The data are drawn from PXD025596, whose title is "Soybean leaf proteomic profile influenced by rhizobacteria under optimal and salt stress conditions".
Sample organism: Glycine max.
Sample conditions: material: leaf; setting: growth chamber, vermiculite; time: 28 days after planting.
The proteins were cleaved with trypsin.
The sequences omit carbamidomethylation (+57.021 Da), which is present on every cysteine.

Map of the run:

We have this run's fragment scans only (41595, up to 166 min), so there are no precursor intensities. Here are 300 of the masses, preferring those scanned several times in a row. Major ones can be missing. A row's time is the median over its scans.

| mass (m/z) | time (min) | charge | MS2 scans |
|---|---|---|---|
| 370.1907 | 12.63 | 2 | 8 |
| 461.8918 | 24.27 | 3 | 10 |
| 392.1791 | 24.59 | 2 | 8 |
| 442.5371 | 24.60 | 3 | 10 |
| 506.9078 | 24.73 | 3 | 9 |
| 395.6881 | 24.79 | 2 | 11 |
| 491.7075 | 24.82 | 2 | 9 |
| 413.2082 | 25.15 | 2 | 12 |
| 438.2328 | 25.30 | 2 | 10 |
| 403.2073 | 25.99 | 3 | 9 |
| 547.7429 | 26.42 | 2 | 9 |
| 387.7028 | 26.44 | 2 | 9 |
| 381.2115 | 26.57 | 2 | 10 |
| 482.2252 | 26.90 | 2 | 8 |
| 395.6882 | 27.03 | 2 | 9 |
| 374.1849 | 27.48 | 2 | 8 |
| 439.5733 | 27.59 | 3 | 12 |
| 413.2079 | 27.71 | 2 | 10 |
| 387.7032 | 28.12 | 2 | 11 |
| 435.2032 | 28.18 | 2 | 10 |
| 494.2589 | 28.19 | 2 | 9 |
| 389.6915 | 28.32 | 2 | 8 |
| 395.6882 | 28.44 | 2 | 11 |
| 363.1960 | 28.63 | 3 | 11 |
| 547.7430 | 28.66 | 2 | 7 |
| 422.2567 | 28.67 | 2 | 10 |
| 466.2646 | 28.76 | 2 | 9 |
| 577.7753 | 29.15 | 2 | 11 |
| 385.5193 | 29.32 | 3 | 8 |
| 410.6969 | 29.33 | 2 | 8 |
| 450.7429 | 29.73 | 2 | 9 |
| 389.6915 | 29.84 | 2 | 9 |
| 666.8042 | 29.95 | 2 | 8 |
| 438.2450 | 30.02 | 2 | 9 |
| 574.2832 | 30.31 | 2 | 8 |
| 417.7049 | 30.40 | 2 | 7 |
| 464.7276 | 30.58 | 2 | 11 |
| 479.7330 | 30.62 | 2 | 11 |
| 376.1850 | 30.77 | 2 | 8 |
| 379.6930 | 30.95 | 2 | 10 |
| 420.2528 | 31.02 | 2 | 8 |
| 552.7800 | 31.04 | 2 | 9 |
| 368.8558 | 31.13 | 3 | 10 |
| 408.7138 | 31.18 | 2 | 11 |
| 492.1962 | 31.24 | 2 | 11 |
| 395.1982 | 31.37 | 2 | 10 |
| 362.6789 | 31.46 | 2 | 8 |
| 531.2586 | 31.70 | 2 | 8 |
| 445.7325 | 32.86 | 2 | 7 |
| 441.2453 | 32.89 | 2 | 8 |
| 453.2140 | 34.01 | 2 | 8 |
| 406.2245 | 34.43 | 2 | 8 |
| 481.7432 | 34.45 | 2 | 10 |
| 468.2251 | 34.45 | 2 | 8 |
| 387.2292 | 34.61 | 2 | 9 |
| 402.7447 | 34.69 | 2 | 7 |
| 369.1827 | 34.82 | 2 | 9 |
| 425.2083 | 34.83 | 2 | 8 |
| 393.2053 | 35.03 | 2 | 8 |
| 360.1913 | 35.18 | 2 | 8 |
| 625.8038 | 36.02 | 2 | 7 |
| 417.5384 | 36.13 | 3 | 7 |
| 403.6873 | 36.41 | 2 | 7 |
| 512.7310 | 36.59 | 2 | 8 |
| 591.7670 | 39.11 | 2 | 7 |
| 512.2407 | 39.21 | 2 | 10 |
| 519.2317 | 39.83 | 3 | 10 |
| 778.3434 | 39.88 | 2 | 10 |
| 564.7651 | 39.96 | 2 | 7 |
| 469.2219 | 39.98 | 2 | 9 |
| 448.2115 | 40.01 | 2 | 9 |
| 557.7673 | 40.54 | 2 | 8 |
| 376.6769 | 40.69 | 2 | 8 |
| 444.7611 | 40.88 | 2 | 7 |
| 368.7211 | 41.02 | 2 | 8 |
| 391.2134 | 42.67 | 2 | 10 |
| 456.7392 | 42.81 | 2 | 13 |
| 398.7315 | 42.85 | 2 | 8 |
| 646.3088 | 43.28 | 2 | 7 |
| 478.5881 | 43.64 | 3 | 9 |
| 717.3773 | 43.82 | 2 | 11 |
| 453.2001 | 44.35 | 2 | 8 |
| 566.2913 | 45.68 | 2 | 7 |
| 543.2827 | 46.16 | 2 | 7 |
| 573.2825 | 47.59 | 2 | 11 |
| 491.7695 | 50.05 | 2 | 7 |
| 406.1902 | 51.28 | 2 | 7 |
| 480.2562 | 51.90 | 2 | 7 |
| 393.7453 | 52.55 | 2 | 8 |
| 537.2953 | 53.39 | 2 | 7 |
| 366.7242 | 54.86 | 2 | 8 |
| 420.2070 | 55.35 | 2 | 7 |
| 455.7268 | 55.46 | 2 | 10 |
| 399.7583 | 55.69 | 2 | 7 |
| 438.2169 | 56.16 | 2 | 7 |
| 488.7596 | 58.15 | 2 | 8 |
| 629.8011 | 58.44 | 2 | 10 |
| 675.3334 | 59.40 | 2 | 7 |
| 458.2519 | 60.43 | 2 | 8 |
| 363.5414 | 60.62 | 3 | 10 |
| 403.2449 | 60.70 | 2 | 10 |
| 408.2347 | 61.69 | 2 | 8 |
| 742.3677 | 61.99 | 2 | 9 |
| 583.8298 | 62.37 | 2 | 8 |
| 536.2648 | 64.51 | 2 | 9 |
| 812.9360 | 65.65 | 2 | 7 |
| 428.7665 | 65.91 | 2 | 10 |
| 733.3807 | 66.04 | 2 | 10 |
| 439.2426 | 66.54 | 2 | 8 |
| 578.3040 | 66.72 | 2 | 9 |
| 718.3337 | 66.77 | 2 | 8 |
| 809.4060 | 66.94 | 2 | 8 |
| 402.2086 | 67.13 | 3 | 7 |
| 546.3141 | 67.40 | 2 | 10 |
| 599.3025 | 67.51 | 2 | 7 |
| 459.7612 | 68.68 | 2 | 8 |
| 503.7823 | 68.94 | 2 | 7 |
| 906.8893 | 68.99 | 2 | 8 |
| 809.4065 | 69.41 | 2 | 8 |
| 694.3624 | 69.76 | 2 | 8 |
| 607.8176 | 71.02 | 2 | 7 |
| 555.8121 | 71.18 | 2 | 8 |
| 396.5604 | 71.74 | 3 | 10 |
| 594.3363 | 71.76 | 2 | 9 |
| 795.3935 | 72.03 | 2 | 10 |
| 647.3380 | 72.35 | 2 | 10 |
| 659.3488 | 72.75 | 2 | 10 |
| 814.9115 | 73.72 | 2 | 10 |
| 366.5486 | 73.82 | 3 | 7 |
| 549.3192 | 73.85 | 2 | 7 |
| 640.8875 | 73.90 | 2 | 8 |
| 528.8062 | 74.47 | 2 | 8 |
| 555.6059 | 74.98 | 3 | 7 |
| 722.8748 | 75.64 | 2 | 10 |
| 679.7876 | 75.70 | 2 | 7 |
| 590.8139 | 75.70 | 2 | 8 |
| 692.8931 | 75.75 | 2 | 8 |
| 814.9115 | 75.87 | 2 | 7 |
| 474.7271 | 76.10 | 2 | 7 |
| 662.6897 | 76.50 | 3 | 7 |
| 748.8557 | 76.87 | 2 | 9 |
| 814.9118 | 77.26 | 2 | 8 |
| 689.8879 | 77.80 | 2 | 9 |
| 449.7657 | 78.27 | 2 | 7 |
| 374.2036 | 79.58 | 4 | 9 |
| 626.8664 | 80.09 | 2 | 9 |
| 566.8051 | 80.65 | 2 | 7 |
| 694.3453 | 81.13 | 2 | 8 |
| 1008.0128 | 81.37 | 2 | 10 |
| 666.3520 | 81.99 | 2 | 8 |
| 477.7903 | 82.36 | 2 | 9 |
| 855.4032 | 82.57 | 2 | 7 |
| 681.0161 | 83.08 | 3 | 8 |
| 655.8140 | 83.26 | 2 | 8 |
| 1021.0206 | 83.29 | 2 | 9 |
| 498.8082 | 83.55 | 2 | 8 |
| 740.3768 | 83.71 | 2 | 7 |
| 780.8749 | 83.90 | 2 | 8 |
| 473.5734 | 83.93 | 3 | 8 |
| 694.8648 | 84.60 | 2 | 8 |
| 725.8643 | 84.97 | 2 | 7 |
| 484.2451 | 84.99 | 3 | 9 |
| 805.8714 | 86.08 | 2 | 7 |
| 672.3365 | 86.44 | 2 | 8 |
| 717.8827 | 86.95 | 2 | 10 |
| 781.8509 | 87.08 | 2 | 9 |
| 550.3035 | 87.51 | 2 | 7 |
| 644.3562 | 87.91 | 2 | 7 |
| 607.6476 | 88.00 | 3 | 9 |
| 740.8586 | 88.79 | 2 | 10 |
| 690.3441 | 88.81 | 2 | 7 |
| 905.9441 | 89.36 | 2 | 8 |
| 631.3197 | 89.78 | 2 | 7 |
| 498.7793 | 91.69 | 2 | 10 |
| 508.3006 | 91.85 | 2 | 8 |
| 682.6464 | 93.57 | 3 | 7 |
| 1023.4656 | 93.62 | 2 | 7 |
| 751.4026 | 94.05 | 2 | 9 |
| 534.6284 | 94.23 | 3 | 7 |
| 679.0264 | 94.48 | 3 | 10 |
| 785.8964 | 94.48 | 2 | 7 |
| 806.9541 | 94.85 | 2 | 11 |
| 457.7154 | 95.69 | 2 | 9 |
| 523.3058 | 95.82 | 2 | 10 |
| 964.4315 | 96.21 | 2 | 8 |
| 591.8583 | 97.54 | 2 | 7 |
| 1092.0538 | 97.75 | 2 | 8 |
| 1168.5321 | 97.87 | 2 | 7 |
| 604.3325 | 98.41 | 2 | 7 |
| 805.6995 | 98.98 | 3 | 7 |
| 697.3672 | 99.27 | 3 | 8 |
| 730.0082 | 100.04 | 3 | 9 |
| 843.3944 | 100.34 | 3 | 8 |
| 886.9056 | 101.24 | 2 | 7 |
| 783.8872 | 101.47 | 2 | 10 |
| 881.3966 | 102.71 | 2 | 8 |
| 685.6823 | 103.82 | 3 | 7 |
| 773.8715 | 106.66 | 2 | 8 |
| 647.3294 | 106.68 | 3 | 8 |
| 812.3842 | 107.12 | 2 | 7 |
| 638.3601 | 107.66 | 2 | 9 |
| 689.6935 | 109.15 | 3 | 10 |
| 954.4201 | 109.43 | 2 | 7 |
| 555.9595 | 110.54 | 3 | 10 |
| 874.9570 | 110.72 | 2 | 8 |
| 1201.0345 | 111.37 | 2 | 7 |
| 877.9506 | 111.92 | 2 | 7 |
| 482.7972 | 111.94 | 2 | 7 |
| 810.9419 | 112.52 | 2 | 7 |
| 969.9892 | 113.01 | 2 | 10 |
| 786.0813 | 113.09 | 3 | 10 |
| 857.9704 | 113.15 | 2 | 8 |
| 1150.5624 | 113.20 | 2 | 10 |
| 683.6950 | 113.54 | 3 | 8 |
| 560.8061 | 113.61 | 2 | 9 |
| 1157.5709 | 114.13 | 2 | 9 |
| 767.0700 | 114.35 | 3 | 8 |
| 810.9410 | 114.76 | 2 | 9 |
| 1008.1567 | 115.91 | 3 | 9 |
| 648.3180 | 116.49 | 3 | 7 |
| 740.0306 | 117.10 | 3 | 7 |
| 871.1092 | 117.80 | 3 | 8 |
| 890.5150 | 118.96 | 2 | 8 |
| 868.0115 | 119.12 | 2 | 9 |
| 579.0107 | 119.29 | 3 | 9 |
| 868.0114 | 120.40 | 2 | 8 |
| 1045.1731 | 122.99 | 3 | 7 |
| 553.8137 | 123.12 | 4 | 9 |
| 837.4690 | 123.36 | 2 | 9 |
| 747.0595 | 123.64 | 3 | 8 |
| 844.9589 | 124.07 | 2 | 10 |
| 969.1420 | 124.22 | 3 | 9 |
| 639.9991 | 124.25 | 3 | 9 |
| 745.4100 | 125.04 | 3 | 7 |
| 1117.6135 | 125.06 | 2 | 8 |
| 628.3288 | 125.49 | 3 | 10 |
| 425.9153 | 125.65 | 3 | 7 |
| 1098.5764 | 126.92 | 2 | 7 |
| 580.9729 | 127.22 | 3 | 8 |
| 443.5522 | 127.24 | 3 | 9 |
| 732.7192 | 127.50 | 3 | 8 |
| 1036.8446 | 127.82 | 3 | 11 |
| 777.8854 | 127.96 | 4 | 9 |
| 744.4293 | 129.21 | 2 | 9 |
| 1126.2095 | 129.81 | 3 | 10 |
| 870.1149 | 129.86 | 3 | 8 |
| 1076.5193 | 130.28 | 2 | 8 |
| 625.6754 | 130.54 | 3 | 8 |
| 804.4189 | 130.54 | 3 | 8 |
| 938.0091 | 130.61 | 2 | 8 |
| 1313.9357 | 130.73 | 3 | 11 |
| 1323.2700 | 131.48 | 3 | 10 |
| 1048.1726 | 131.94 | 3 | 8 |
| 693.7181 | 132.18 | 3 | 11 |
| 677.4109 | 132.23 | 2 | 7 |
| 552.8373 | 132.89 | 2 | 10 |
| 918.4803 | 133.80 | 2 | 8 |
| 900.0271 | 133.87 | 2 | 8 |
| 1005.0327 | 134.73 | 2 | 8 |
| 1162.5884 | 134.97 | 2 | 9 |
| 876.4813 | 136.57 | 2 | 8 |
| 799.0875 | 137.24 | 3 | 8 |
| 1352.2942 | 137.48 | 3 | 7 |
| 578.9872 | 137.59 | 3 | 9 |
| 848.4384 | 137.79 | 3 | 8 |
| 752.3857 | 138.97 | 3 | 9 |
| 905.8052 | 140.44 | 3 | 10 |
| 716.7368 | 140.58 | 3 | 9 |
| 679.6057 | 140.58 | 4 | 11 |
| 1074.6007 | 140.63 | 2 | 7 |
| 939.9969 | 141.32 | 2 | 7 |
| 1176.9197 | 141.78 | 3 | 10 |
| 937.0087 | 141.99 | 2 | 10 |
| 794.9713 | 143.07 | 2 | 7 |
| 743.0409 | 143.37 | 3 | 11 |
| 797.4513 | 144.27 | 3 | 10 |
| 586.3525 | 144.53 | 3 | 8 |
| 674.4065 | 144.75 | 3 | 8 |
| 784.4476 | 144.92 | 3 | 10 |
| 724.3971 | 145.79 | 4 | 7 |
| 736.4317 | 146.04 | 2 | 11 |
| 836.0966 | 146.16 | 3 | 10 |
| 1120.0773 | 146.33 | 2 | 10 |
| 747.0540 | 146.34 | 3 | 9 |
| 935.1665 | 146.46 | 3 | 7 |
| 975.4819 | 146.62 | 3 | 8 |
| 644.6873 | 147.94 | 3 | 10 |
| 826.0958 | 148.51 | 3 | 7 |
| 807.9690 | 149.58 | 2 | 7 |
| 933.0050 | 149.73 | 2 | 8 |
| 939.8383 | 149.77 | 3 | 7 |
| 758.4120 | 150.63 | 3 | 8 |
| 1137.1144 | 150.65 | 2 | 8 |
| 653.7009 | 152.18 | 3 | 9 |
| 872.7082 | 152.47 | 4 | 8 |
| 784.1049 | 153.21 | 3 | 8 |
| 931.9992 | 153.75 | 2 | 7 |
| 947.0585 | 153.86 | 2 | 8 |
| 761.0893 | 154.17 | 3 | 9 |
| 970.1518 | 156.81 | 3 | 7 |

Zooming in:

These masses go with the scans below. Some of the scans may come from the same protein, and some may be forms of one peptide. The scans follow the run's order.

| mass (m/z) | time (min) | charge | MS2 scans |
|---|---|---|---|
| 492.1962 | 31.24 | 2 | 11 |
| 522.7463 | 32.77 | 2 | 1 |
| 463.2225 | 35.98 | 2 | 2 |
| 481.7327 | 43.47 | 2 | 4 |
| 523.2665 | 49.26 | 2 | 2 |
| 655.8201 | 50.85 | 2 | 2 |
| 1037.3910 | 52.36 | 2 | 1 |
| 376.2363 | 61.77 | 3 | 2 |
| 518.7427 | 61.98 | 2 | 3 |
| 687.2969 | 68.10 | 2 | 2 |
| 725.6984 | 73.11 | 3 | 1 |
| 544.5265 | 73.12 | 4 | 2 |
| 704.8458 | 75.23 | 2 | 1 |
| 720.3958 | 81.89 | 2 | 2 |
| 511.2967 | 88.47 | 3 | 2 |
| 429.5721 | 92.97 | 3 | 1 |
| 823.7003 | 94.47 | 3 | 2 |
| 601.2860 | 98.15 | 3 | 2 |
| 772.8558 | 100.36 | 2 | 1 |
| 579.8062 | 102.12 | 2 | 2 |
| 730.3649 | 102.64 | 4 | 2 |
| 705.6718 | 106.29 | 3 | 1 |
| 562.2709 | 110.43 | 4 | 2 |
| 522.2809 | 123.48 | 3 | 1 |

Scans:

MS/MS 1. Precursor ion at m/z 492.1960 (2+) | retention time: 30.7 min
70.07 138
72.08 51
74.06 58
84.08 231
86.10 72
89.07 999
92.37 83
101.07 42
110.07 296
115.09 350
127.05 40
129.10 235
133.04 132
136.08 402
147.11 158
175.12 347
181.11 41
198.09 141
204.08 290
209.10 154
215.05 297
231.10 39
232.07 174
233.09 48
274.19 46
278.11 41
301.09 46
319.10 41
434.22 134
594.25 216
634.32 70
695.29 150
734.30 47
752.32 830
Assigned peaks:
175.12,y1
274.19,y2
434.22,y3
594.25,y4
695.29,y5
752.32,y6
232.07,b2
734.30,y6-H2O
204.08,a2
301.09,internal-CGT-H2O
319.10,internal-CGT
72.08,imm(V)
74.06,imm(T)
133.04,imm(C(cam))
Candidate sequences: {"ACGTCCVR": 0.99}

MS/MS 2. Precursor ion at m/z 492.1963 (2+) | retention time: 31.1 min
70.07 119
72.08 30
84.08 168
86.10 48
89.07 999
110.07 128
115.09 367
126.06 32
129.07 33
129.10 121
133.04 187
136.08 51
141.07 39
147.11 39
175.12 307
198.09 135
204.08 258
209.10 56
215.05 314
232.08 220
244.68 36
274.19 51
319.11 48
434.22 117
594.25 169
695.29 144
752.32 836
Same precursor as scan 1 and at about the same time. The peaks in common include that scan's b2, y1, y2, y3, y4, y5 and y6.
Assigned peaks:
175.12,y1
274.19,y2
434.22,y3
594.25,y4
695.29,y5
752.32,y6
232.08,b2
204.08,a2
319.11,internal-CGT
72.08,imm(V)
133.04,imm(C(cam))
Candidate sequences: {"ACGTCCVR": 0.99}

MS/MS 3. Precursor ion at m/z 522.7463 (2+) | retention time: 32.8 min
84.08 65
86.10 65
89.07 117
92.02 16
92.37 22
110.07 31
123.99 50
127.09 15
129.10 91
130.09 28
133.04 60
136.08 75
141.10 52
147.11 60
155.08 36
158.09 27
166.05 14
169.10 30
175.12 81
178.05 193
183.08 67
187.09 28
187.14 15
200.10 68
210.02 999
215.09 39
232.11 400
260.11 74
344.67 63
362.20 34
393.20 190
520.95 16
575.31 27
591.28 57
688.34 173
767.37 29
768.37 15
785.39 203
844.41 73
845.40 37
Assigned peaks:
175.12,y1
591.28,y6
688.34,y7
344.67,y7^2+
785.39,y8
393.20,y8^2+
260.11,b2
158.09,y1-NH3
767.37,y8-H2O
768.37,y8-NH3
133.04,a1
232.11,a2
Candidate sequences: {"CVPPGTSGNR": 0.90}

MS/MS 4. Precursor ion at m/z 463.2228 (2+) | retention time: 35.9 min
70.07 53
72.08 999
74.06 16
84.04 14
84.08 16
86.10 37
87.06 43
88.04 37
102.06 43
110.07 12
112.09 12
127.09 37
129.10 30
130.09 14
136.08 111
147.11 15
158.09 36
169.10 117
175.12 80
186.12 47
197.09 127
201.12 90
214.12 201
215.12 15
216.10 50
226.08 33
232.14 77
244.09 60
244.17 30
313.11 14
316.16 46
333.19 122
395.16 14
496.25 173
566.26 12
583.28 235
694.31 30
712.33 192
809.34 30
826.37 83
Assigned peaks:
175.12,y1
232.14,y2
333.19,y3
496.25,y4
583.28,y5
712.33,y6
826.37,y7
214.12,b2
694.31,b6
158.09,y1-NH3
215.12,y2-NH3
316.16,y3-NH3
809.34,y7-NH3
197.09,b2-NH3
186.12,a2
216.10,internal-NE-CO
226.08,internal-NE-H2O
244.09,internal-NE
72.08,imm(V)
74.06,imm(T)
84.04,imm(E-H2O)
87.06,imm(N)
102.06,imm(E)
112.09,imm(R-NH3)
136.08,imm(Y)
Candidate sequences: {"VNESYTGR": 0.99}

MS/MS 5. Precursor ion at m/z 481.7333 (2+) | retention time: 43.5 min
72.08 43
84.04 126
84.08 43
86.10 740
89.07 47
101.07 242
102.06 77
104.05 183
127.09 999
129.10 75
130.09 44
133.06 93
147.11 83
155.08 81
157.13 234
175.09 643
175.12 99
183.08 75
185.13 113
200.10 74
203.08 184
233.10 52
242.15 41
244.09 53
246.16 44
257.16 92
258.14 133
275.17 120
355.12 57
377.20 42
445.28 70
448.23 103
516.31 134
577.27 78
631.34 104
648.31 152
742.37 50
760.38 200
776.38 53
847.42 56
Assigned peaks:
147.11,y1
275.17,y2
445.28,y4
516.31,y5
631.34,y6
760.38,y7
203.08,b2
129.10,y1-H2O
130.09,y1-NH3
257.16,y2-H2O
258.14,y2-NH3
742.37,y7-H2O
175.09,a2
242.15,internal-LQ
244.09,internal-DAG
84.04,imm(E-H2O)
84.08,imm(K-NH3)
86.10,imm(L/I)
101.07,imm(Q)
102.06,imm(E)
104.05,imm(M)
Candidate sequences: {"AMEDAGLQK": 0.99}
Probably mixed in: IAQAEAMAR (2+, m/z 480.75): y1 175.12, b2 185.13, y2 246.16, y3 377.20, y4 448.23, y5 577.27, y6 648.31, y7 776.38

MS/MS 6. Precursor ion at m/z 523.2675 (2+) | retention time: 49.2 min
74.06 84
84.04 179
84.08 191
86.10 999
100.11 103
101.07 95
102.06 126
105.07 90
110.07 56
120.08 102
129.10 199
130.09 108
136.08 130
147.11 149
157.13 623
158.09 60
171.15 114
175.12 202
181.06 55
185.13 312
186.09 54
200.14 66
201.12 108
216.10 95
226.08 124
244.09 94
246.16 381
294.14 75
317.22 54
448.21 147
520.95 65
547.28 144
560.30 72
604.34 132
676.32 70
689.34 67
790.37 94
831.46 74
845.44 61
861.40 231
Assigned peaks:
175.12,y1
246.16,y2
448.21,y4
547.28,y5
676.32,y6
790.37,y7
861.40,y8
185.13,b2
158.09,y1-NH3
157.13,a2
186.09,internal-AN
216.10,internal-NE-CO
226.08,internal-NE-H2O
244.09,internal-NE
84.04,imm(E-H2O)
86.10,imm(L/I)
102.06,imm(E)
Candidate sequences: {"AIANEVSDAR": 0.99}

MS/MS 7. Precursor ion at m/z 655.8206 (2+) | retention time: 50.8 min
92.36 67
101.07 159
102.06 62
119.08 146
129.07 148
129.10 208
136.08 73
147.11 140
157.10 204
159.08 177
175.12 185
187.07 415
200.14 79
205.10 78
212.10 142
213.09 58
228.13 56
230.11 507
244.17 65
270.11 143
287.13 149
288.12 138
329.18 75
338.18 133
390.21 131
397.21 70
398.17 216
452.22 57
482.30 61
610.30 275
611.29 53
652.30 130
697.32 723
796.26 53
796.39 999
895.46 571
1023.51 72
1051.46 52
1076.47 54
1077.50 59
Assigned peaks:
175.12,y1
338.18,y2
452.22,y3
610.30,y5
697.32,y6
796.39,y7
895.46,y8
187.07,b2
288.12,b3
270.11,b3-H2O
398.17,b4-H2O
159.08,a2
200.14,internal-QV-CO
212.10,internal-TQ-H2O
228.13,internal-QV
230.11,internal-TQ
329.18,internal-TQV
101.07,imm(Q)
102.06,imm(E)
136.08,imm(Y)
Candidate sequences: {"GETQVVSGTNYR": 0.99}

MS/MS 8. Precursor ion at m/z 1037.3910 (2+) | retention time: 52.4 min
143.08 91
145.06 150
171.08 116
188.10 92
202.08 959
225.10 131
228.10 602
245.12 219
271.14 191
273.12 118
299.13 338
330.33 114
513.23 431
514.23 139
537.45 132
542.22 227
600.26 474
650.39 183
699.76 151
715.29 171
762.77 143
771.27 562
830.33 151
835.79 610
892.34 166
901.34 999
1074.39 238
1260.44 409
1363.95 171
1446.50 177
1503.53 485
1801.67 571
Assigned peaks:
513.23,y4
600.26,y5
715.29,y6
1074.39,y9
1801.67,y18
901.34,y18^2+
145.06,b2
202.08,b3
273.12,b4
892.34,y18-H2O^2+
245.12,a4
225.10,internal-SH
Candidate sequences: {"SGGAPGGGASGEDDDEDSHDEL": 0.90}

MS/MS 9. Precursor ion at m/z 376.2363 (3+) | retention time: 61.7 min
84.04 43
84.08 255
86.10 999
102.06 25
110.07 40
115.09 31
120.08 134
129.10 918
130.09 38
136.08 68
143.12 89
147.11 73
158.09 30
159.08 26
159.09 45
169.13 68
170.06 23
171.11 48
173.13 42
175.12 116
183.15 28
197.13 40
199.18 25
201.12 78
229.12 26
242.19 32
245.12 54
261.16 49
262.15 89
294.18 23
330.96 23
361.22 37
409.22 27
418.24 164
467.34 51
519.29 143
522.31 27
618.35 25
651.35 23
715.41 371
Assigned peaks:
175.12,y1
262.15,y2
361.22,y3
418.24,y4
519.29,y5
618.35,y6
715.41,y7
171.11,b2
158.09,y1-NH3
245.12,y2-NH3
143.12,a2
159.08,internal-TG
169.13,internal-PV-CO
173.13,internal-VT-CO
197.13,internal-PV
201.12,internal-VT
242.19,internal-LK
84.08,imm(K-NH3)
86.10,imm(L/I)
Candidate sequences: {"LGLKPVTGVSR": 0.99}

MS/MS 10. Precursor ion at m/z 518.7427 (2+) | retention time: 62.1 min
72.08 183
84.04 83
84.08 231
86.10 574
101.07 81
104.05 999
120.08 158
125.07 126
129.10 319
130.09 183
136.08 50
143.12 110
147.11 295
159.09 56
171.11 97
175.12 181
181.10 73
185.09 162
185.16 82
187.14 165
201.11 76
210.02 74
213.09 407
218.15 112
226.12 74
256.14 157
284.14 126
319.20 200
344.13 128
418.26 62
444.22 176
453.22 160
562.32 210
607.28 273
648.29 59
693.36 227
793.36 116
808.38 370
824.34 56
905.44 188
Assigned peaks:
147.11,y1
218.15,y2
319.20,y3
418.26,y4
562.32,y6
693.36,y7
808.38,y8
905.44,y9
453.22,y9^2+
344.13,b3
129.10,y1-H2O
130.09,y1-NH3
444.22,y9-H2O^2+
201.11,a2
185.09,internal-PD-CO
213.09,internal-PD
72.08,imm(V)
84.08,imm(K-NH3)
104.05,imm(M)
Candidate sequences: {"MPDMGSVTAK": 0.99}

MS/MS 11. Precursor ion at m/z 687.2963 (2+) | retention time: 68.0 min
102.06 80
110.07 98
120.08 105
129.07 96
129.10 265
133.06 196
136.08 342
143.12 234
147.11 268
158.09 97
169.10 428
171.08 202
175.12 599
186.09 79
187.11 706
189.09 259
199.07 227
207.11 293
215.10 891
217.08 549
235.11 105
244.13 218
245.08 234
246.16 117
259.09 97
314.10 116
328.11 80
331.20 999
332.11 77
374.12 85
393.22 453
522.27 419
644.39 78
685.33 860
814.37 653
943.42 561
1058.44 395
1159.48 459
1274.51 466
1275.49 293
Assigned peaks:
175.12,y1
246.16,y2
393.22,y3
522.27,y4
685.33,y5
814.37,y6
943.42,y7
1058.44,y8
1159.48,y9
1274.51,y10
215.10,b2
158.09,y1-NH3
187.11,a2
189.09,internal-DT-CO
199.07,internal-DT-H2O
217.08,internal-DT
245.08,internal-DE
259.09,internal-EE
314.10,internal-DTD-H2O
332.11,internal-DTD
374.12,internal-DEE
102.06,imm(E)
120.08,imm(F)
136.08,imm(Y)
Candidate sequences: {"VDTDEEYEFAR": 0.99}

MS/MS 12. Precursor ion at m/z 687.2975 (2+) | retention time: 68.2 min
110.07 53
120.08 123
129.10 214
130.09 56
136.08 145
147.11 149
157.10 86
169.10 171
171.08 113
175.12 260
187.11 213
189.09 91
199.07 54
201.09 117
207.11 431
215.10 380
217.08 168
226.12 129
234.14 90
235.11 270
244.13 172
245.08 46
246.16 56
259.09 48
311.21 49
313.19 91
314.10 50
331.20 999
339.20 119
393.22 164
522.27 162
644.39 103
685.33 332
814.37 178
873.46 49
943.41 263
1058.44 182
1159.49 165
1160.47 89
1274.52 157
The same precursor as scan 11 and at about the same time. Recurring here: scan 11's y3, y4, y5, y6, y7, y8, y9 and y10.
Assigned peaks:
175.12,y1
246.16,y2
393.22,y3
522.27,y4
685.33,y5
814.37,y6
943.41,y7
1058.44,y8
1159.49,y9
1274.52,y10
215.10,b2
187.11,a2
189.09,internal-DT-CO
199.07,internal-DT-H2O
217.08,internal-DT
245.08,internal-DE
259.09,internal-EE
120.08,imm(F)
136.08,imm(Y)
Candidate sequences: {"VDTDEEYEFAR": 0.99}

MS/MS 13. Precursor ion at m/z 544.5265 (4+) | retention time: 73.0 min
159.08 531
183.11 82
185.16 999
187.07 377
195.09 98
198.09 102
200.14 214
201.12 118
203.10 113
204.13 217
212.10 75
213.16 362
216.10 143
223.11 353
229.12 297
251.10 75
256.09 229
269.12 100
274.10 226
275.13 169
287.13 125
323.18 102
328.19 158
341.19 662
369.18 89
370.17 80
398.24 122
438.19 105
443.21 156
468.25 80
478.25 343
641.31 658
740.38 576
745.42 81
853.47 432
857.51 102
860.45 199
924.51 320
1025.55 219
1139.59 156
Assigned peaks:
204.13,y2
341.19,y3
478.25,y4
641.31,y5
740.38,y6
853.47,y7
924.51,y8
1025.55,y9
1139.59,y10
213.16,b2
328.19,b3
323.18,y3-H2O
468.25,b5-H2O
185.16,a2
159.08,internal-AS
187.07,internal-DA
195.09,internal-HG
198.09,internal-NT-H2O
201.12,internal-LD-CO
216.10,internal-NT
223.11,internal-SY-CO
229.12,internal-LD
251.10,internal-SY
256.09,internal-DAS-H2O
269.12,internal-TAN-H2O
274.10,internal-DAS
275.13,internal-HH
287.13,internal-TAN
438.19,internal-YHH
Candidate sequences: {"VLDASYGTGTANTALVYHHGK": 0.99}

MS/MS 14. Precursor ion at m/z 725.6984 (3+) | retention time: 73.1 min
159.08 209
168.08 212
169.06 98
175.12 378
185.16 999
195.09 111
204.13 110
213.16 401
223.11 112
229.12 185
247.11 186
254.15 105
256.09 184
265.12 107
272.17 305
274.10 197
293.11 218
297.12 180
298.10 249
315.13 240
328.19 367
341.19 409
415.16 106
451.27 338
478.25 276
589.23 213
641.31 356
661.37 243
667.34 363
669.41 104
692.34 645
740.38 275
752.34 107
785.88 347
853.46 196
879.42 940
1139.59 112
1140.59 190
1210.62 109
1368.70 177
Same neutral mass as scan 13, in a different charge state and at about the same time. Shared peaks include scan 13's b3, y2, y3, y4, y5, y6, y7 and y10.
Assigned peaks:
204.13,y2
341.19,y3
478.25,y4
641.31,y5
740.38,y6
853.46,y7
1139.59,y10
1210.62,y11
1368.70,y13
213.16,b2
328.19,b3
185.16,a2
256.09,internal-DAS-H2O
274.10,internal-DAS
Candidate sequences: {"VLDASYGTGTANTALVYHHGK": 0.99}
Probably mixed in: QGEYEPPERPDPDTDYIR (3+, m/z 726.33): y1 175.12, b3 315.13, y3 451.27, y5 667.34, y7 879.42

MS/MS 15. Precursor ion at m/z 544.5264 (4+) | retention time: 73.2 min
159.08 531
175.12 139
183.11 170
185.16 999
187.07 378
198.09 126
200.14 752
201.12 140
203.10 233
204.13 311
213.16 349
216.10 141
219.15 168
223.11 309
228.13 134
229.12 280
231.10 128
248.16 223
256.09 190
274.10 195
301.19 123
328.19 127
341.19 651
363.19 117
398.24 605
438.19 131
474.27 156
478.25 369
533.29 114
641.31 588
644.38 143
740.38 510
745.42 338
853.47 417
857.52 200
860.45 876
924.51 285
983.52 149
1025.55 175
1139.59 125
Same precursor as scan 13 and at about the same time. Recurring here: that scan's y3, y4, y5, y6, y7, y8, y9 and y10.
Assigned peaks:
204.13,y2
341.19,y3
478.25,y4
641.31,y5
740.38,y6
853.47,y7
924.51,y8
1025.55,y9
1139.59,y10
213.16,b2
328.19,b3
185.16,a2
159.08,internal-AS
187.07,internal-DA
198.09,internal-NT-H2O
201.12,internal-LD-CO
216.10,internal-NT
229.12,internal-LD
256.09,internal-DAS-H2O
274.10,internal-DAS
438.19,internal-YHH
Candidate sequences: {"VLDASYGTGTANTALVYHHGK": 0.99}

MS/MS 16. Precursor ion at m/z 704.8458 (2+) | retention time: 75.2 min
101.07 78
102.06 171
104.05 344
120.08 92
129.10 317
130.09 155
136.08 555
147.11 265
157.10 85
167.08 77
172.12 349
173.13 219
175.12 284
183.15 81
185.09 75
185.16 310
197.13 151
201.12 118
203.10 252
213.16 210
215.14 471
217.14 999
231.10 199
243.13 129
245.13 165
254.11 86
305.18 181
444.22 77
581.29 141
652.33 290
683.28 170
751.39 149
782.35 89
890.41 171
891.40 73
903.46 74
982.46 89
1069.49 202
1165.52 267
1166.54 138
Assigned peaks:
147.11,y1
683.28,y5
782.35,y6
982.46,y8
1069.49,y9
1166.54,y10
243.13,b2
129.10,y1-H2O
130.09,y1-NH3
102.06,a1
215.14,a2
136.08,imm(Y)
Candidate sequences: {"EIPSSIVYEDEK": 0.99}

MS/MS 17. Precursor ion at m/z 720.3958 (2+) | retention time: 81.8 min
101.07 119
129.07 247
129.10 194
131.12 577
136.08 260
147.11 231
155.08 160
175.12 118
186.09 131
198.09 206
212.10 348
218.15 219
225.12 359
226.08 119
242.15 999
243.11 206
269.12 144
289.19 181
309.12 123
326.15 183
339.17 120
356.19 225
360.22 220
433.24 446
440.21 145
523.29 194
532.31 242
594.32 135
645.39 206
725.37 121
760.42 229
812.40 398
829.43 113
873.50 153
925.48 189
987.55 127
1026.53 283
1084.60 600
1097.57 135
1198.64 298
Assigned peaks:
147.11,y1
218.15,y2
433.24,y5
532.31,y6
645.39,y7
760.42,y8
873.50,y9
987.55,y10
1084.60,y11
1198.64,y12
242.15,b2
356.19,b3
129.10,y1-H2O
225.12,b2-NH3
339.17,b3-NH3
212.10,internal-NP
243.11,internal-QN
326.15,internal-NPN
440.21,internal-PNLD
101.07,imm(Q)
Candidate sequences: {"LQNPNLDLVGGTAK": 0.99}
Probably mixed in: AGAGSATLSMAYAAAK (2+, m/z 720.86): b2 129.07, y3 289.19, y4 360.22, y5 523.29, y6 594.32, y7 725.37, y8 812.40, y9 925.48, y10 1026.53, y11 1097.57

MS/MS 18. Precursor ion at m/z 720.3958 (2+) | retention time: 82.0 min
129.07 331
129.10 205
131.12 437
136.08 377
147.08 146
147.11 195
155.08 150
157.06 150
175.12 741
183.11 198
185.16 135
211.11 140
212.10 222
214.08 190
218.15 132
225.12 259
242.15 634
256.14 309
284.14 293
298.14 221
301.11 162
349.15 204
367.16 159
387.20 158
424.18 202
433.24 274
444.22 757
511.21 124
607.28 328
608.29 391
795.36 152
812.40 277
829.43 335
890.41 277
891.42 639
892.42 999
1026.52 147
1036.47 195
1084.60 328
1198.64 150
Same precursor as scan 17 and at about the same time. Shared peaks include that scan's b2, y1, y2, y5, y11 and y12.
Assigned peaks:
147.11,y1
218.15,y2
433.24,y5
1084.60,y11
1198.64,y12
242.15,b2
129.10,y1-H2O
225.12,b2-NH3
Candidate sequences: {"LQNPNLDLVGGTAK": 0.90}

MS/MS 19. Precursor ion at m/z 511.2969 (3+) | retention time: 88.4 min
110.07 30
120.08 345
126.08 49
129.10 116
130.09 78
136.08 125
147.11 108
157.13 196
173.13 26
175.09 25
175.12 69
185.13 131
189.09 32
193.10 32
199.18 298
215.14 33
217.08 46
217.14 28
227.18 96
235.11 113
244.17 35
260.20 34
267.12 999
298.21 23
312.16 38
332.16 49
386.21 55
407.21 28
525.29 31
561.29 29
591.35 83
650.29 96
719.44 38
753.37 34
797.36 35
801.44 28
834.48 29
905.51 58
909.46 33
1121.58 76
Assigned peaks:
147.11,y1
260.20,y2
591.35,y5
719.44,y6
834.48,y7
905.51,y8
1121.58,y10
561.29,y10^2+
227.18,b2
298.21,b3
129.10,y1-H2O
130.09,y1-NH3
199.18,a2
332.16,internal-PYA
136.08,imm(Y)
Candidate sequences: {"LLALSEADKPYAIK": 0.99}

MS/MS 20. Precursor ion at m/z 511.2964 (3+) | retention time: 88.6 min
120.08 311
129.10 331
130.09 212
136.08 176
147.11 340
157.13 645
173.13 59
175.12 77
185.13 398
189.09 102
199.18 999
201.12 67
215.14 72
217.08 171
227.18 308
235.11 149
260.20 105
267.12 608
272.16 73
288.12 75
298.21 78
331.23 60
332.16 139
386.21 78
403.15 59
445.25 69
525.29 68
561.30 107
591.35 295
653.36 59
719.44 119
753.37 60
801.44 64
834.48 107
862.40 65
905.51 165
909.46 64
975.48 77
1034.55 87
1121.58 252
The same precursor as scan 19 and at about the same time. Recurring here: scan 19's y1, y2, y5, y6, y7, y8, y10 and y10^2+.
Assigned peaks:
147.11,y1
260.20,y2
331.23,y3
591.35,y5
719.44,y6
834.48,y7
905.51,y8
1034.55,y9
1121.58,y10
561.30,y10^2+
653.36,y12^2+
227.18,b2
298.21,b3
129.10,y1-H2O
130.09,y1-NH3
199.18,a2
157.13,internal-LA-CO
173.13,internal-LS-CO
185.13,internal-LA
189.09,internal-SE-CO
201.12,internal-LS
217.08,internal-SE
235.11,internal-YA
272.16,internal-ALS
288.12,internal-SEA
332.16,internal-PYA
403.15,internal-SEAD
445.25,internal-PYAI
136.08,imm(Y)
Candidate sequences: {"LLALSEADKPYAIK": 0.99}

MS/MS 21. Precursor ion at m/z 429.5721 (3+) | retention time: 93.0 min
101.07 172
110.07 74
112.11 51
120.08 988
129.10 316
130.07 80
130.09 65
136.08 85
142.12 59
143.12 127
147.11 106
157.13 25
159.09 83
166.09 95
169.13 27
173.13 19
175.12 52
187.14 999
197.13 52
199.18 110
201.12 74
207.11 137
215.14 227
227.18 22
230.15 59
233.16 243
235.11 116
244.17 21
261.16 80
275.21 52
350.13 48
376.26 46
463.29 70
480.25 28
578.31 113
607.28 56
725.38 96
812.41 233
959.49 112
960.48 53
Assigned peaks:
147.11,y1
275.21,y2
376.26,y3
463.29,y4
578.31,y5
725.38,y6
812.41,y7
959.49,y8
480.25,y8^2+
215.14,b2
129.10,y1-H2O
130.09,y1-NH3
197.13,b2-H2O
187.14,a2
199.18,internal-LI-CO
207.11,internal-FS-CO
227.18,internal-LI
230.15,internal-TK
233.16,internal-IF-CO
235.11,internal-FS
261.16,internal-IF
350.13,internal-SFD
120.08,imm(F)
Candidate sequences: {"TLIFSFDSTKK": 0.99}

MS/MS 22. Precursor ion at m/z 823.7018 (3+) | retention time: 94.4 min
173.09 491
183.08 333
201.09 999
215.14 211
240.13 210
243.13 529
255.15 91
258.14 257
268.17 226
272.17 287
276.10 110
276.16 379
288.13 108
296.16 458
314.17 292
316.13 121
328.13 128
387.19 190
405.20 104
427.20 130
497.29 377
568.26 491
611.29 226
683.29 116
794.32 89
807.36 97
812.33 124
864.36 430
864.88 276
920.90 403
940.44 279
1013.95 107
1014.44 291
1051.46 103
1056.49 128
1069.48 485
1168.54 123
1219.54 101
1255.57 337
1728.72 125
Assigned peaks:
276.16,y2
405.20,y3
568.26,y4
683.29,y5
812.33,y6
940.44,y7
1069.48,y8
1168.54,y9
1255.57,y10
864.36,y14^2+
920.90,y15^2+
1013.95,y16^2+
201.09,b2
314.17,b3
258.14,y2-H2O
387.19,y3-H2O
794.32,y6-H2O
1051.46,y8-H2O
183.08,b2-H2O
296.16,b3-H2O
611.29,b5-H2O
173.09,a2
215.14,internal-LE-CO
243.13,internal-LE
288.13,internal-EW-CO
316.13,internal-EW
Candidate sequences: {"EALEWLDDNQSVEKEDYEEK": 0.99}

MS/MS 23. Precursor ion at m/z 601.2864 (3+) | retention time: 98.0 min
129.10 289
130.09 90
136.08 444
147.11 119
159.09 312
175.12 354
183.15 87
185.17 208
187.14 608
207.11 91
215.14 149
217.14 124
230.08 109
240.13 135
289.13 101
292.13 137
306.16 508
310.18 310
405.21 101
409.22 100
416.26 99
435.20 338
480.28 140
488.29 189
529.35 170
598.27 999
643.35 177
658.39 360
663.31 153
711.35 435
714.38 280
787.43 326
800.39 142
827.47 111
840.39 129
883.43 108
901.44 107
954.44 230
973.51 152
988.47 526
Assigned peaks:
175.12,y1
306.16,y2
435.20,y3
598.27,y4
711.35,y5
840.39,y6
954.44,y7
289.13,y2-NH3
240.13,b2-H2O
136.08,imm(Y)
Candidate sequences: {"EKLENFSNELYEMR": 0.99}
Probably mixed in: LFHETTATALAYGIYK (3+, m/z 600.32): y1 147.11, y2 310.18, y4 480.28, y5 643.35, y6 714.38, b7 800.39, y7 827.47, b8 901.44

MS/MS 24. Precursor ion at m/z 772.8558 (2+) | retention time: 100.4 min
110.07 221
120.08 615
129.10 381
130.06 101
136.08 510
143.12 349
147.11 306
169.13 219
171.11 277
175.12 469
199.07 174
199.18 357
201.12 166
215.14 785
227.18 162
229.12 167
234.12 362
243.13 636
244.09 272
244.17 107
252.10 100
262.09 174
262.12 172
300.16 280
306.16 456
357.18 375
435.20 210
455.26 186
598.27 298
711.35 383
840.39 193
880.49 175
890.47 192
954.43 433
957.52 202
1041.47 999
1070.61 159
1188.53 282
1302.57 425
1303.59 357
Against scan 23, the neutral mass is about 257.14 Da lighter. Recurring here: scan 23's y1, y2, y3, y4, y5, y6 and y7.
Assigned peaks:
175.12,y1
306.16,y2
435.20,y3
598.27,y4
711.35,y5
840.39,y6
954.43,y7
1041.47,y8
1188.53,y9
1302.57,y10
243.13,b2
357.18,b3
215.14,a2
234.12,internal-NF-CO
244.09,internal-EN
262.12,internal-NF
120.08,imm(F)
136.08,imm(Y)
Candidate sequences: {"LENFSNELYEMR": 0.99}

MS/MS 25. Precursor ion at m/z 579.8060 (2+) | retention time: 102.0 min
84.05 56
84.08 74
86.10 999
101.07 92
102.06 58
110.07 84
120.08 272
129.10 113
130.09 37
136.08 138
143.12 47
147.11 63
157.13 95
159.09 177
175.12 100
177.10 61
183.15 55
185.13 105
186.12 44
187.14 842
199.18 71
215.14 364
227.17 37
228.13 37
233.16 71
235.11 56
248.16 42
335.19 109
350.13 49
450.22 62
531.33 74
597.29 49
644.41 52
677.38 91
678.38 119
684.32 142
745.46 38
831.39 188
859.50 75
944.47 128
Compared with scan 21, this peptide measures about 128.10 Da lighter. The peaks in common include that scan's b2 and y1. Shifted by that mass: scan 21's y3 to 248.16 (y2 here), y4 to 335.19 (y3 here), y5 to 450.22 (y4 here), y6 to 597.29 (y5 here), y7 to 684.32 (y6 here).
Assigned peaks:
147.11,y1
248.16,y2
335.19,y3
450.22,y4
597.29,y5
684.32,y6
831.39,y7
944.47,y8
215.14,b2
129.10,y1-H2O
130.09,y1-NH3
187.14,a2
199.18,internal-LI-CO
227.17,internal-LI
235.11,internal-FS
350.13,internal-SFD
84.08,imm(K-NH3)
86.10,imm(L/I)
120.08,imm(F)
Candidate sequences: {"TLIFSFDSTK": 0.99}
Probably mixed in: LAINTIGSLVR (2+, m/z 578.86): y1 175.12, b2 185.13, y5 531.33, y6 644.41, y7 745.46, y8 859.50

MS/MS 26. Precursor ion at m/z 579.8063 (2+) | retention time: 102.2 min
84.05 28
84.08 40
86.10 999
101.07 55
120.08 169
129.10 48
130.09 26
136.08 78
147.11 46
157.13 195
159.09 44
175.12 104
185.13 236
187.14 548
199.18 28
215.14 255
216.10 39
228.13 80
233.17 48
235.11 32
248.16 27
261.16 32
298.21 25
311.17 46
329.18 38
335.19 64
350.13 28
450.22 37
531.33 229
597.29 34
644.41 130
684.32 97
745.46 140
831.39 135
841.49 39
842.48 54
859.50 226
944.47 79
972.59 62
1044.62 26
Same precursor as scan 25 and at about the same time. The peaks in common include scan 25's y1, y2, y3, y4, y5, y6, y7 and y8.
Assigned peaks:
147.11,y1
248.16,y2
335.19,y3
450.22,y4
597.29,y5
684.32,y6
831.39,y7
944.47,y8
215.14,b2
129.10,y1-H2O
130.09,y1-NH3
187.14,a2
233.17,internal-IF-CO
235.11,internal-FS
261.16,internal-IF
350.13,internal-SFD
84.08,imm(K-NH3)
86.10,imm(L/I)
120.08,imm(F)
Candidate sequences: {"TLIFSFDSTK": 0.99}
Probably mixed in: LAINTIGSLVR (2+, m/z 578.86): y1 175.12, b2 185.13, b3 298.21, y5 531.33, y6 644.41, y7 745.46, y8 859.50, y9 972.59

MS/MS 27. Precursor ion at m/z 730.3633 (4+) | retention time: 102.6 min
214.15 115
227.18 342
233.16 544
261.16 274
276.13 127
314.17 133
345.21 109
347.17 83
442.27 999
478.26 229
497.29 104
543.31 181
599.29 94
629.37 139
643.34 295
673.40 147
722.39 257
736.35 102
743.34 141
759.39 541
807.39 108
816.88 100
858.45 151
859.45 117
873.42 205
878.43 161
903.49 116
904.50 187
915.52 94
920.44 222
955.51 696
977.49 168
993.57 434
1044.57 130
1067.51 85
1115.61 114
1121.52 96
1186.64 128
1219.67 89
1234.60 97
Assigned peaks:
345.21,y3
442.27,y4
543.31,y5
759.39,y7
858.45,y8
955.51,y9
478.26,y9^2+
261.16,b2
873.42,b15^2+
807.39,b14-H2O^2+
233.16,a2
Candidate sequences: {"FLYDSSLPHHYLTGNFAPVSETPPTK": 0.90}
Probably mixed in: FGQEEETYNIVAAHGYFGR (3+, m/z 730.01): y5 599.29, y6 736.35, y8 878.43, y9 977.49

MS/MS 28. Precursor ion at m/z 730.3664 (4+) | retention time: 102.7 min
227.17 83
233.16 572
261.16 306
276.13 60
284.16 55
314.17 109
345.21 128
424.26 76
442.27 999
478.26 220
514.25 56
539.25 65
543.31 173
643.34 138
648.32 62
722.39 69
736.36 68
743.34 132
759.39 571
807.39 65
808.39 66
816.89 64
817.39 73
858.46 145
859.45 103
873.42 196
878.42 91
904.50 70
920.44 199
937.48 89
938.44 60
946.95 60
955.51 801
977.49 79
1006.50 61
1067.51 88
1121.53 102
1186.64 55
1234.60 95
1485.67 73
Same precursor as scan 27 and at about the same time. Shared peaks include scan 27's b15^2+, y3, y4, y5, y7, y8, y9 and y9^2+.
Assigned peaks:
345.21,y3
442.27,y4
543.31,y5
759.39,y7
858.46,y8
955.51,y9
478.26,y9^2+
261.16,b2
539.25,b4
873.42,b15^2+
946.95,b16^2+
808.39,b7-H2O
807.39,b14-H2O^2+
938.44,b16-NH3^2+
233.16,a2
284.16,internal-PVS
514.25,internal-PVSET
648.32,internal-PHHYL
Candidate sequences: {"FLYDSSLPHHYLTGNFAPVSETPPTK": 0.90}

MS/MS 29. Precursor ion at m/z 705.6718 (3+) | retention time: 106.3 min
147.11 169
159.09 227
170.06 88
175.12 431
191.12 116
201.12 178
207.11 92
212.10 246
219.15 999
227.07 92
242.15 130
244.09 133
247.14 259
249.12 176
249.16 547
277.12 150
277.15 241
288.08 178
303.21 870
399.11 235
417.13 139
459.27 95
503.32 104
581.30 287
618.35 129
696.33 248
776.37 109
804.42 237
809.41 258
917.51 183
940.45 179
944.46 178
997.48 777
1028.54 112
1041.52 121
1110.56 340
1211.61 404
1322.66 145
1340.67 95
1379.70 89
Assigned peaks:
175.12,y1
303.21,y2
581.30,y4
696.33,y5
809.41,y6
940.45,y7
997.48,y8
1110.56,y9
1211.61,y10
247.14,b2
219.15,a2
242.15,internal-LQ
249.12,internal-FE-CO
277.12,internal-FE
288.08,internal-DGD
417.13,internal-EDGD
Candidate sequences: {"VFEDGDLQTLGMLDYDKR": 0.99}

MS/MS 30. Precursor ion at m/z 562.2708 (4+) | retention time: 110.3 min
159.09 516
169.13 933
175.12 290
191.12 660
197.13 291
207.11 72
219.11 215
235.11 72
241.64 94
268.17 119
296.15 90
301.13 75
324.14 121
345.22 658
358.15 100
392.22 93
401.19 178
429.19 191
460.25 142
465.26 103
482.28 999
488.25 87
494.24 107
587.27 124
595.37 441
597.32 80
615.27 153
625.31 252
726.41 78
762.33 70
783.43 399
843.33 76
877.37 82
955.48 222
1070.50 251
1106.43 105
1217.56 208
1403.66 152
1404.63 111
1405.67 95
Assigned peaks:
175.12,y1
345.22,y3
482.28,y4
241.64,y4^2+
595.37,y5
726.41,y6
783.43,y7
392.22,y7^2+
955.48,y9
1070.50,y10
1403.66,y12
219.11,b2
465.26,y4-NH3
191.12,a2
169.13,internal-PV-CO
197.13,internal-PV
268.17,internal-APV
296.15,internal-HW-CO
301.13,internal-YH
324.14,internal-HW
358.15,internal-GYH
429.19,internal-AGYH
488.25,internal-PVAGY
625.31,internal-PVAGYH
159.09,imm(W)
Candidate sequences: {"FAPVAGYHWFDGDGMIHGLR": 0.99}

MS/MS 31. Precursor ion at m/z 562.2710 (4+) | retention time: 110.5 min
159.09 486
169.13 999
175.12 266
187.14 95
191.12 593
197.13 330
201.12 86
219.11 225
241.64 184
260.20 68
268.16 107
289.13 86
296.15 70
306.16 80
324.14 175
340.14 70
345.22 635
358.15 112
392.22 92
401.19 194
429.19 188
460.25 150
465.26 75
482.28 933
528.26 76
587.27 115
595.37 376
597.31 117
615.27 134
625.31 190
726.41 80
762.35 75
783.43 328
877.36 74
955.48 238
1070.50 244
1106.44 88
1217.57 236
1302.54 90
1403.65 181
The same precursor as scan 30 and at about the same time. Recurring here: that scan's y4^2+, y5, y6, y7, y7^2+, y9, y10 and y12.
Assigned peaks:
175.12,y1
345.22,y3
482.28,y4
241.64,y4^2+
595.37,y5
726.41,y6
783.43,y7
392.22,y7^2+
955.48,y9
1070.50,y10
1217.57,y11
1403.65,y12
219.11,b2
465.26,y4-NH3
762.35,y13-NH3^2+
191.12,a2
169.13,internal-PV-CO
197.13,internal-PV
268.16,internal-APV
296.15,internal-HW-CO
324.14,internal-HW
358.15,internal-GYH
429.19,internal-AGYH
625.31,internal-PVAGYH
159.09,imm(W)
Candidate sequences: {"FAPVAGYHWFDGDGMIHGLR": 0.99}

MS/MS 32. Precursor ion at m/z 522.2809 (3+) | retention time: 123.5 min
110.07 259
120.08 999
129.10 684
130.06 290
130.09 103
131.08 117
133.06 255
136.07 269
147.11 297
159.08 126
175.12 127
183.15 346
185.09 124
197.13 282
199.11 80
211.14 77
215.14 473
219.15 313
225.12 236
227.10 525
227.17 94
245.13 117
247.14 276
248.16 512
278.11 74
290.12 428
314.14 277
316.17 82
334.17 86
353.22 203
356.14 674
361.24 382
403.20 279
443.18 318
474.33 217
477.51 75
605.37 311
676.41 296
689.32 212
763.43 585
Assigned peaks:
147.11,y1
248.16,y2
361.24,y3
474.33,y4
605.37,y5
676.41,y6
763.43,y7
247.14,b2
334.17,b3
689.32,b6
129.10,y1-H2O
130.09,y1-NH3
316.17,b3-H2O
219.15,a2
131.08,internal-SA-CO
159.08,internal-SA
185.09,internal-SP
197.13,internal-LT-H2O
199.11,internal-PE-CO
215.14,internal-LT
227.10,internal-PE
227.17,internal-IL
245.13,internal-MI
290.12,internal-SAM
314.14,internal-SPE
356.14,internal-PEE
403.20,internal-ISAM
443.18,internal-SPEE
120.08,imm(F)
Candidate sequences: {"VFSPEEISAMILTK": 0.99}

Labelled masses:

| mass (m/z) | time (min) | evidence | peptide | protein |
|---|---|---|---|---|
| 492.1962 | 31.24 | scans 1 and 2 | ACGTCCVR | GASA6 |
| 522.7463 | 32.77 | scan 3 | CVPPGTSGNR | GASA6 |
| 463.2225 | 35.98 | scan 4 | VNESYTGR | carotenoid 9,10-dioxygenase (I1M0X0) |
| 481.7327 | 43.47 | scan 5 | AMEDAGLQK | Uncharacterized protein (I1KPN3) |
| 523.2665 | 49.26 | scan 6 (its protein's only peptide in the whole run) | AIANEVSDAR | RRM domain-containing protein (C6TIW5) (rests on one peptide) |
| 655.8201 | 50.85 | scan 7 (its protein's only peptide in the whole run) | GETQVVSGTNYR | Cystatin domain-containing protein (A0A0R4J598) (rests on one peptide) |
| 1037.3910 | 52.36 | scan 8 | SGGAPGGGASGEDDDEDSHDEL | a variant or close relative of Uncharacterized protein (I1KPN3) |
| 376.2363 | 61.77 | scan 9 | LGLKPVTGVSR | NAC-A/B domain-containing protein (I1KB25) |
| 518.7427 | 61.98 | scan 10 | MPDMGSVTAK | NAC-A/B domain-containing protein (I1KB25) |
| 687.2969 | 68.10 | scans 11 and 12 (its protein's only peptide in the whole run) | VDTDEEYEFAR | Thioredoxin domain-containing protein (I1LLG1) (rests on one peptide) |
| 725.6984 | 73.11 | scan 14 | VLDASYGTGTANTALVYHHGK | carotenoid 9,10-dioxygenase (I1M0X0) |
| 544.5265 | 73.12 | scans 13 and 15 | VLDASYGTGTANTALVYHHGK | carotenoid 9,10-dioxygenase (I1M0X0) |
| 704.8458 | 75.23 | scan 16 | EIPSSIVYEDEK | HIT domain-containing protein (I1MGX8) |
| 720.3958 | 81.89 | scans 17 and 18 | LQNPNLDLVGGTAK | carotenoid 9,10-dioxygenase (I1M0X0) |
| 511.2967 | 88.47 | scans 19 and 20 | LLALSEADKPYAIK | carotenoid 9,10-dioxygenase (I1M0X0) |
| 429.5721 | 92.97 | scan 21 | TLIFSFDSTKK | carotenoid 9,10-dioxygenase (I1M0X0) |
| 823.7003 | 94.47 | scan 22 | EALEWLDDNQSVEKEDYEEK | Uncharacterized protein (I1KPN3) |
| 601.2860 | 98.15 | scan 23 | EKLENFSNELYEMR | carotenoid 9,10-dioxygenase (I1M0X0) |
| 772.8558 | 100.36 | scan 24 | LENFSNELYEMR | carotenoid 9,10-dioxygenase (I1M0X0) |
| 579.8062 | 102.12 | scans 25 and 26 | TLIFSFDSTK | carotenoid 9,10-dioxygenase (I1M0X0) |
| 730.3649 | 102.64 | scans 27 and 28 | FLYDSSLPHHYLTGNFAPVSETPPTK | carotenoid 9,10-dioxygenase (I1M0X0) |
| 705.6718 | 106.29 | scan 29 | VFEDGDLQTLGMLDYDKR | carotenoid 9,10-dioxygenase (I1M0X0) |
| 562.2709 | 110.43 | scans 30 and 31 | FAPVAGYHWFDGDGMIHGLR | carotenoid 9,10-dioxygenase (I1M0X0) |
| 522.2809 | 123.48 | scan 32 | VFSPEEISAMILTK | a variant or close relative of Uncharacterized protein (I1KPN3) |

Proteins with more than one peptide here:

- Scans 1, 2 and 3: 2 peptides of Gibberellin-regulated protein 6 (GASA6, C6SVF3). These scans cover residues 78-85 and 88-97 of its 117 residues.
- Scans 4, 13, 14, 15, 17, 18, 19, 20, 21, 23, 24, 25, 26, 27, 28, 29, 30 and 31: 11 peptides of carotenoid 9,10-dioxygenase (LOC100789210, I1M0X0). These scans cover residues 40-65, 90-109, 164-216, 300-310, 356-383 and 406-413 of its 574 residues.
- Scans 5, 8, 22 and 32: 4 peptides of Uncharacterized protein (LOC547838, I1KPN3) or of its close relatives.
- Scans 9 and 10: 2 peptides of NAC-A/B domain-containing protein (LOC100807402, I1KB25). These scans cover residues 91-101 and 153-162 of its 223 residues.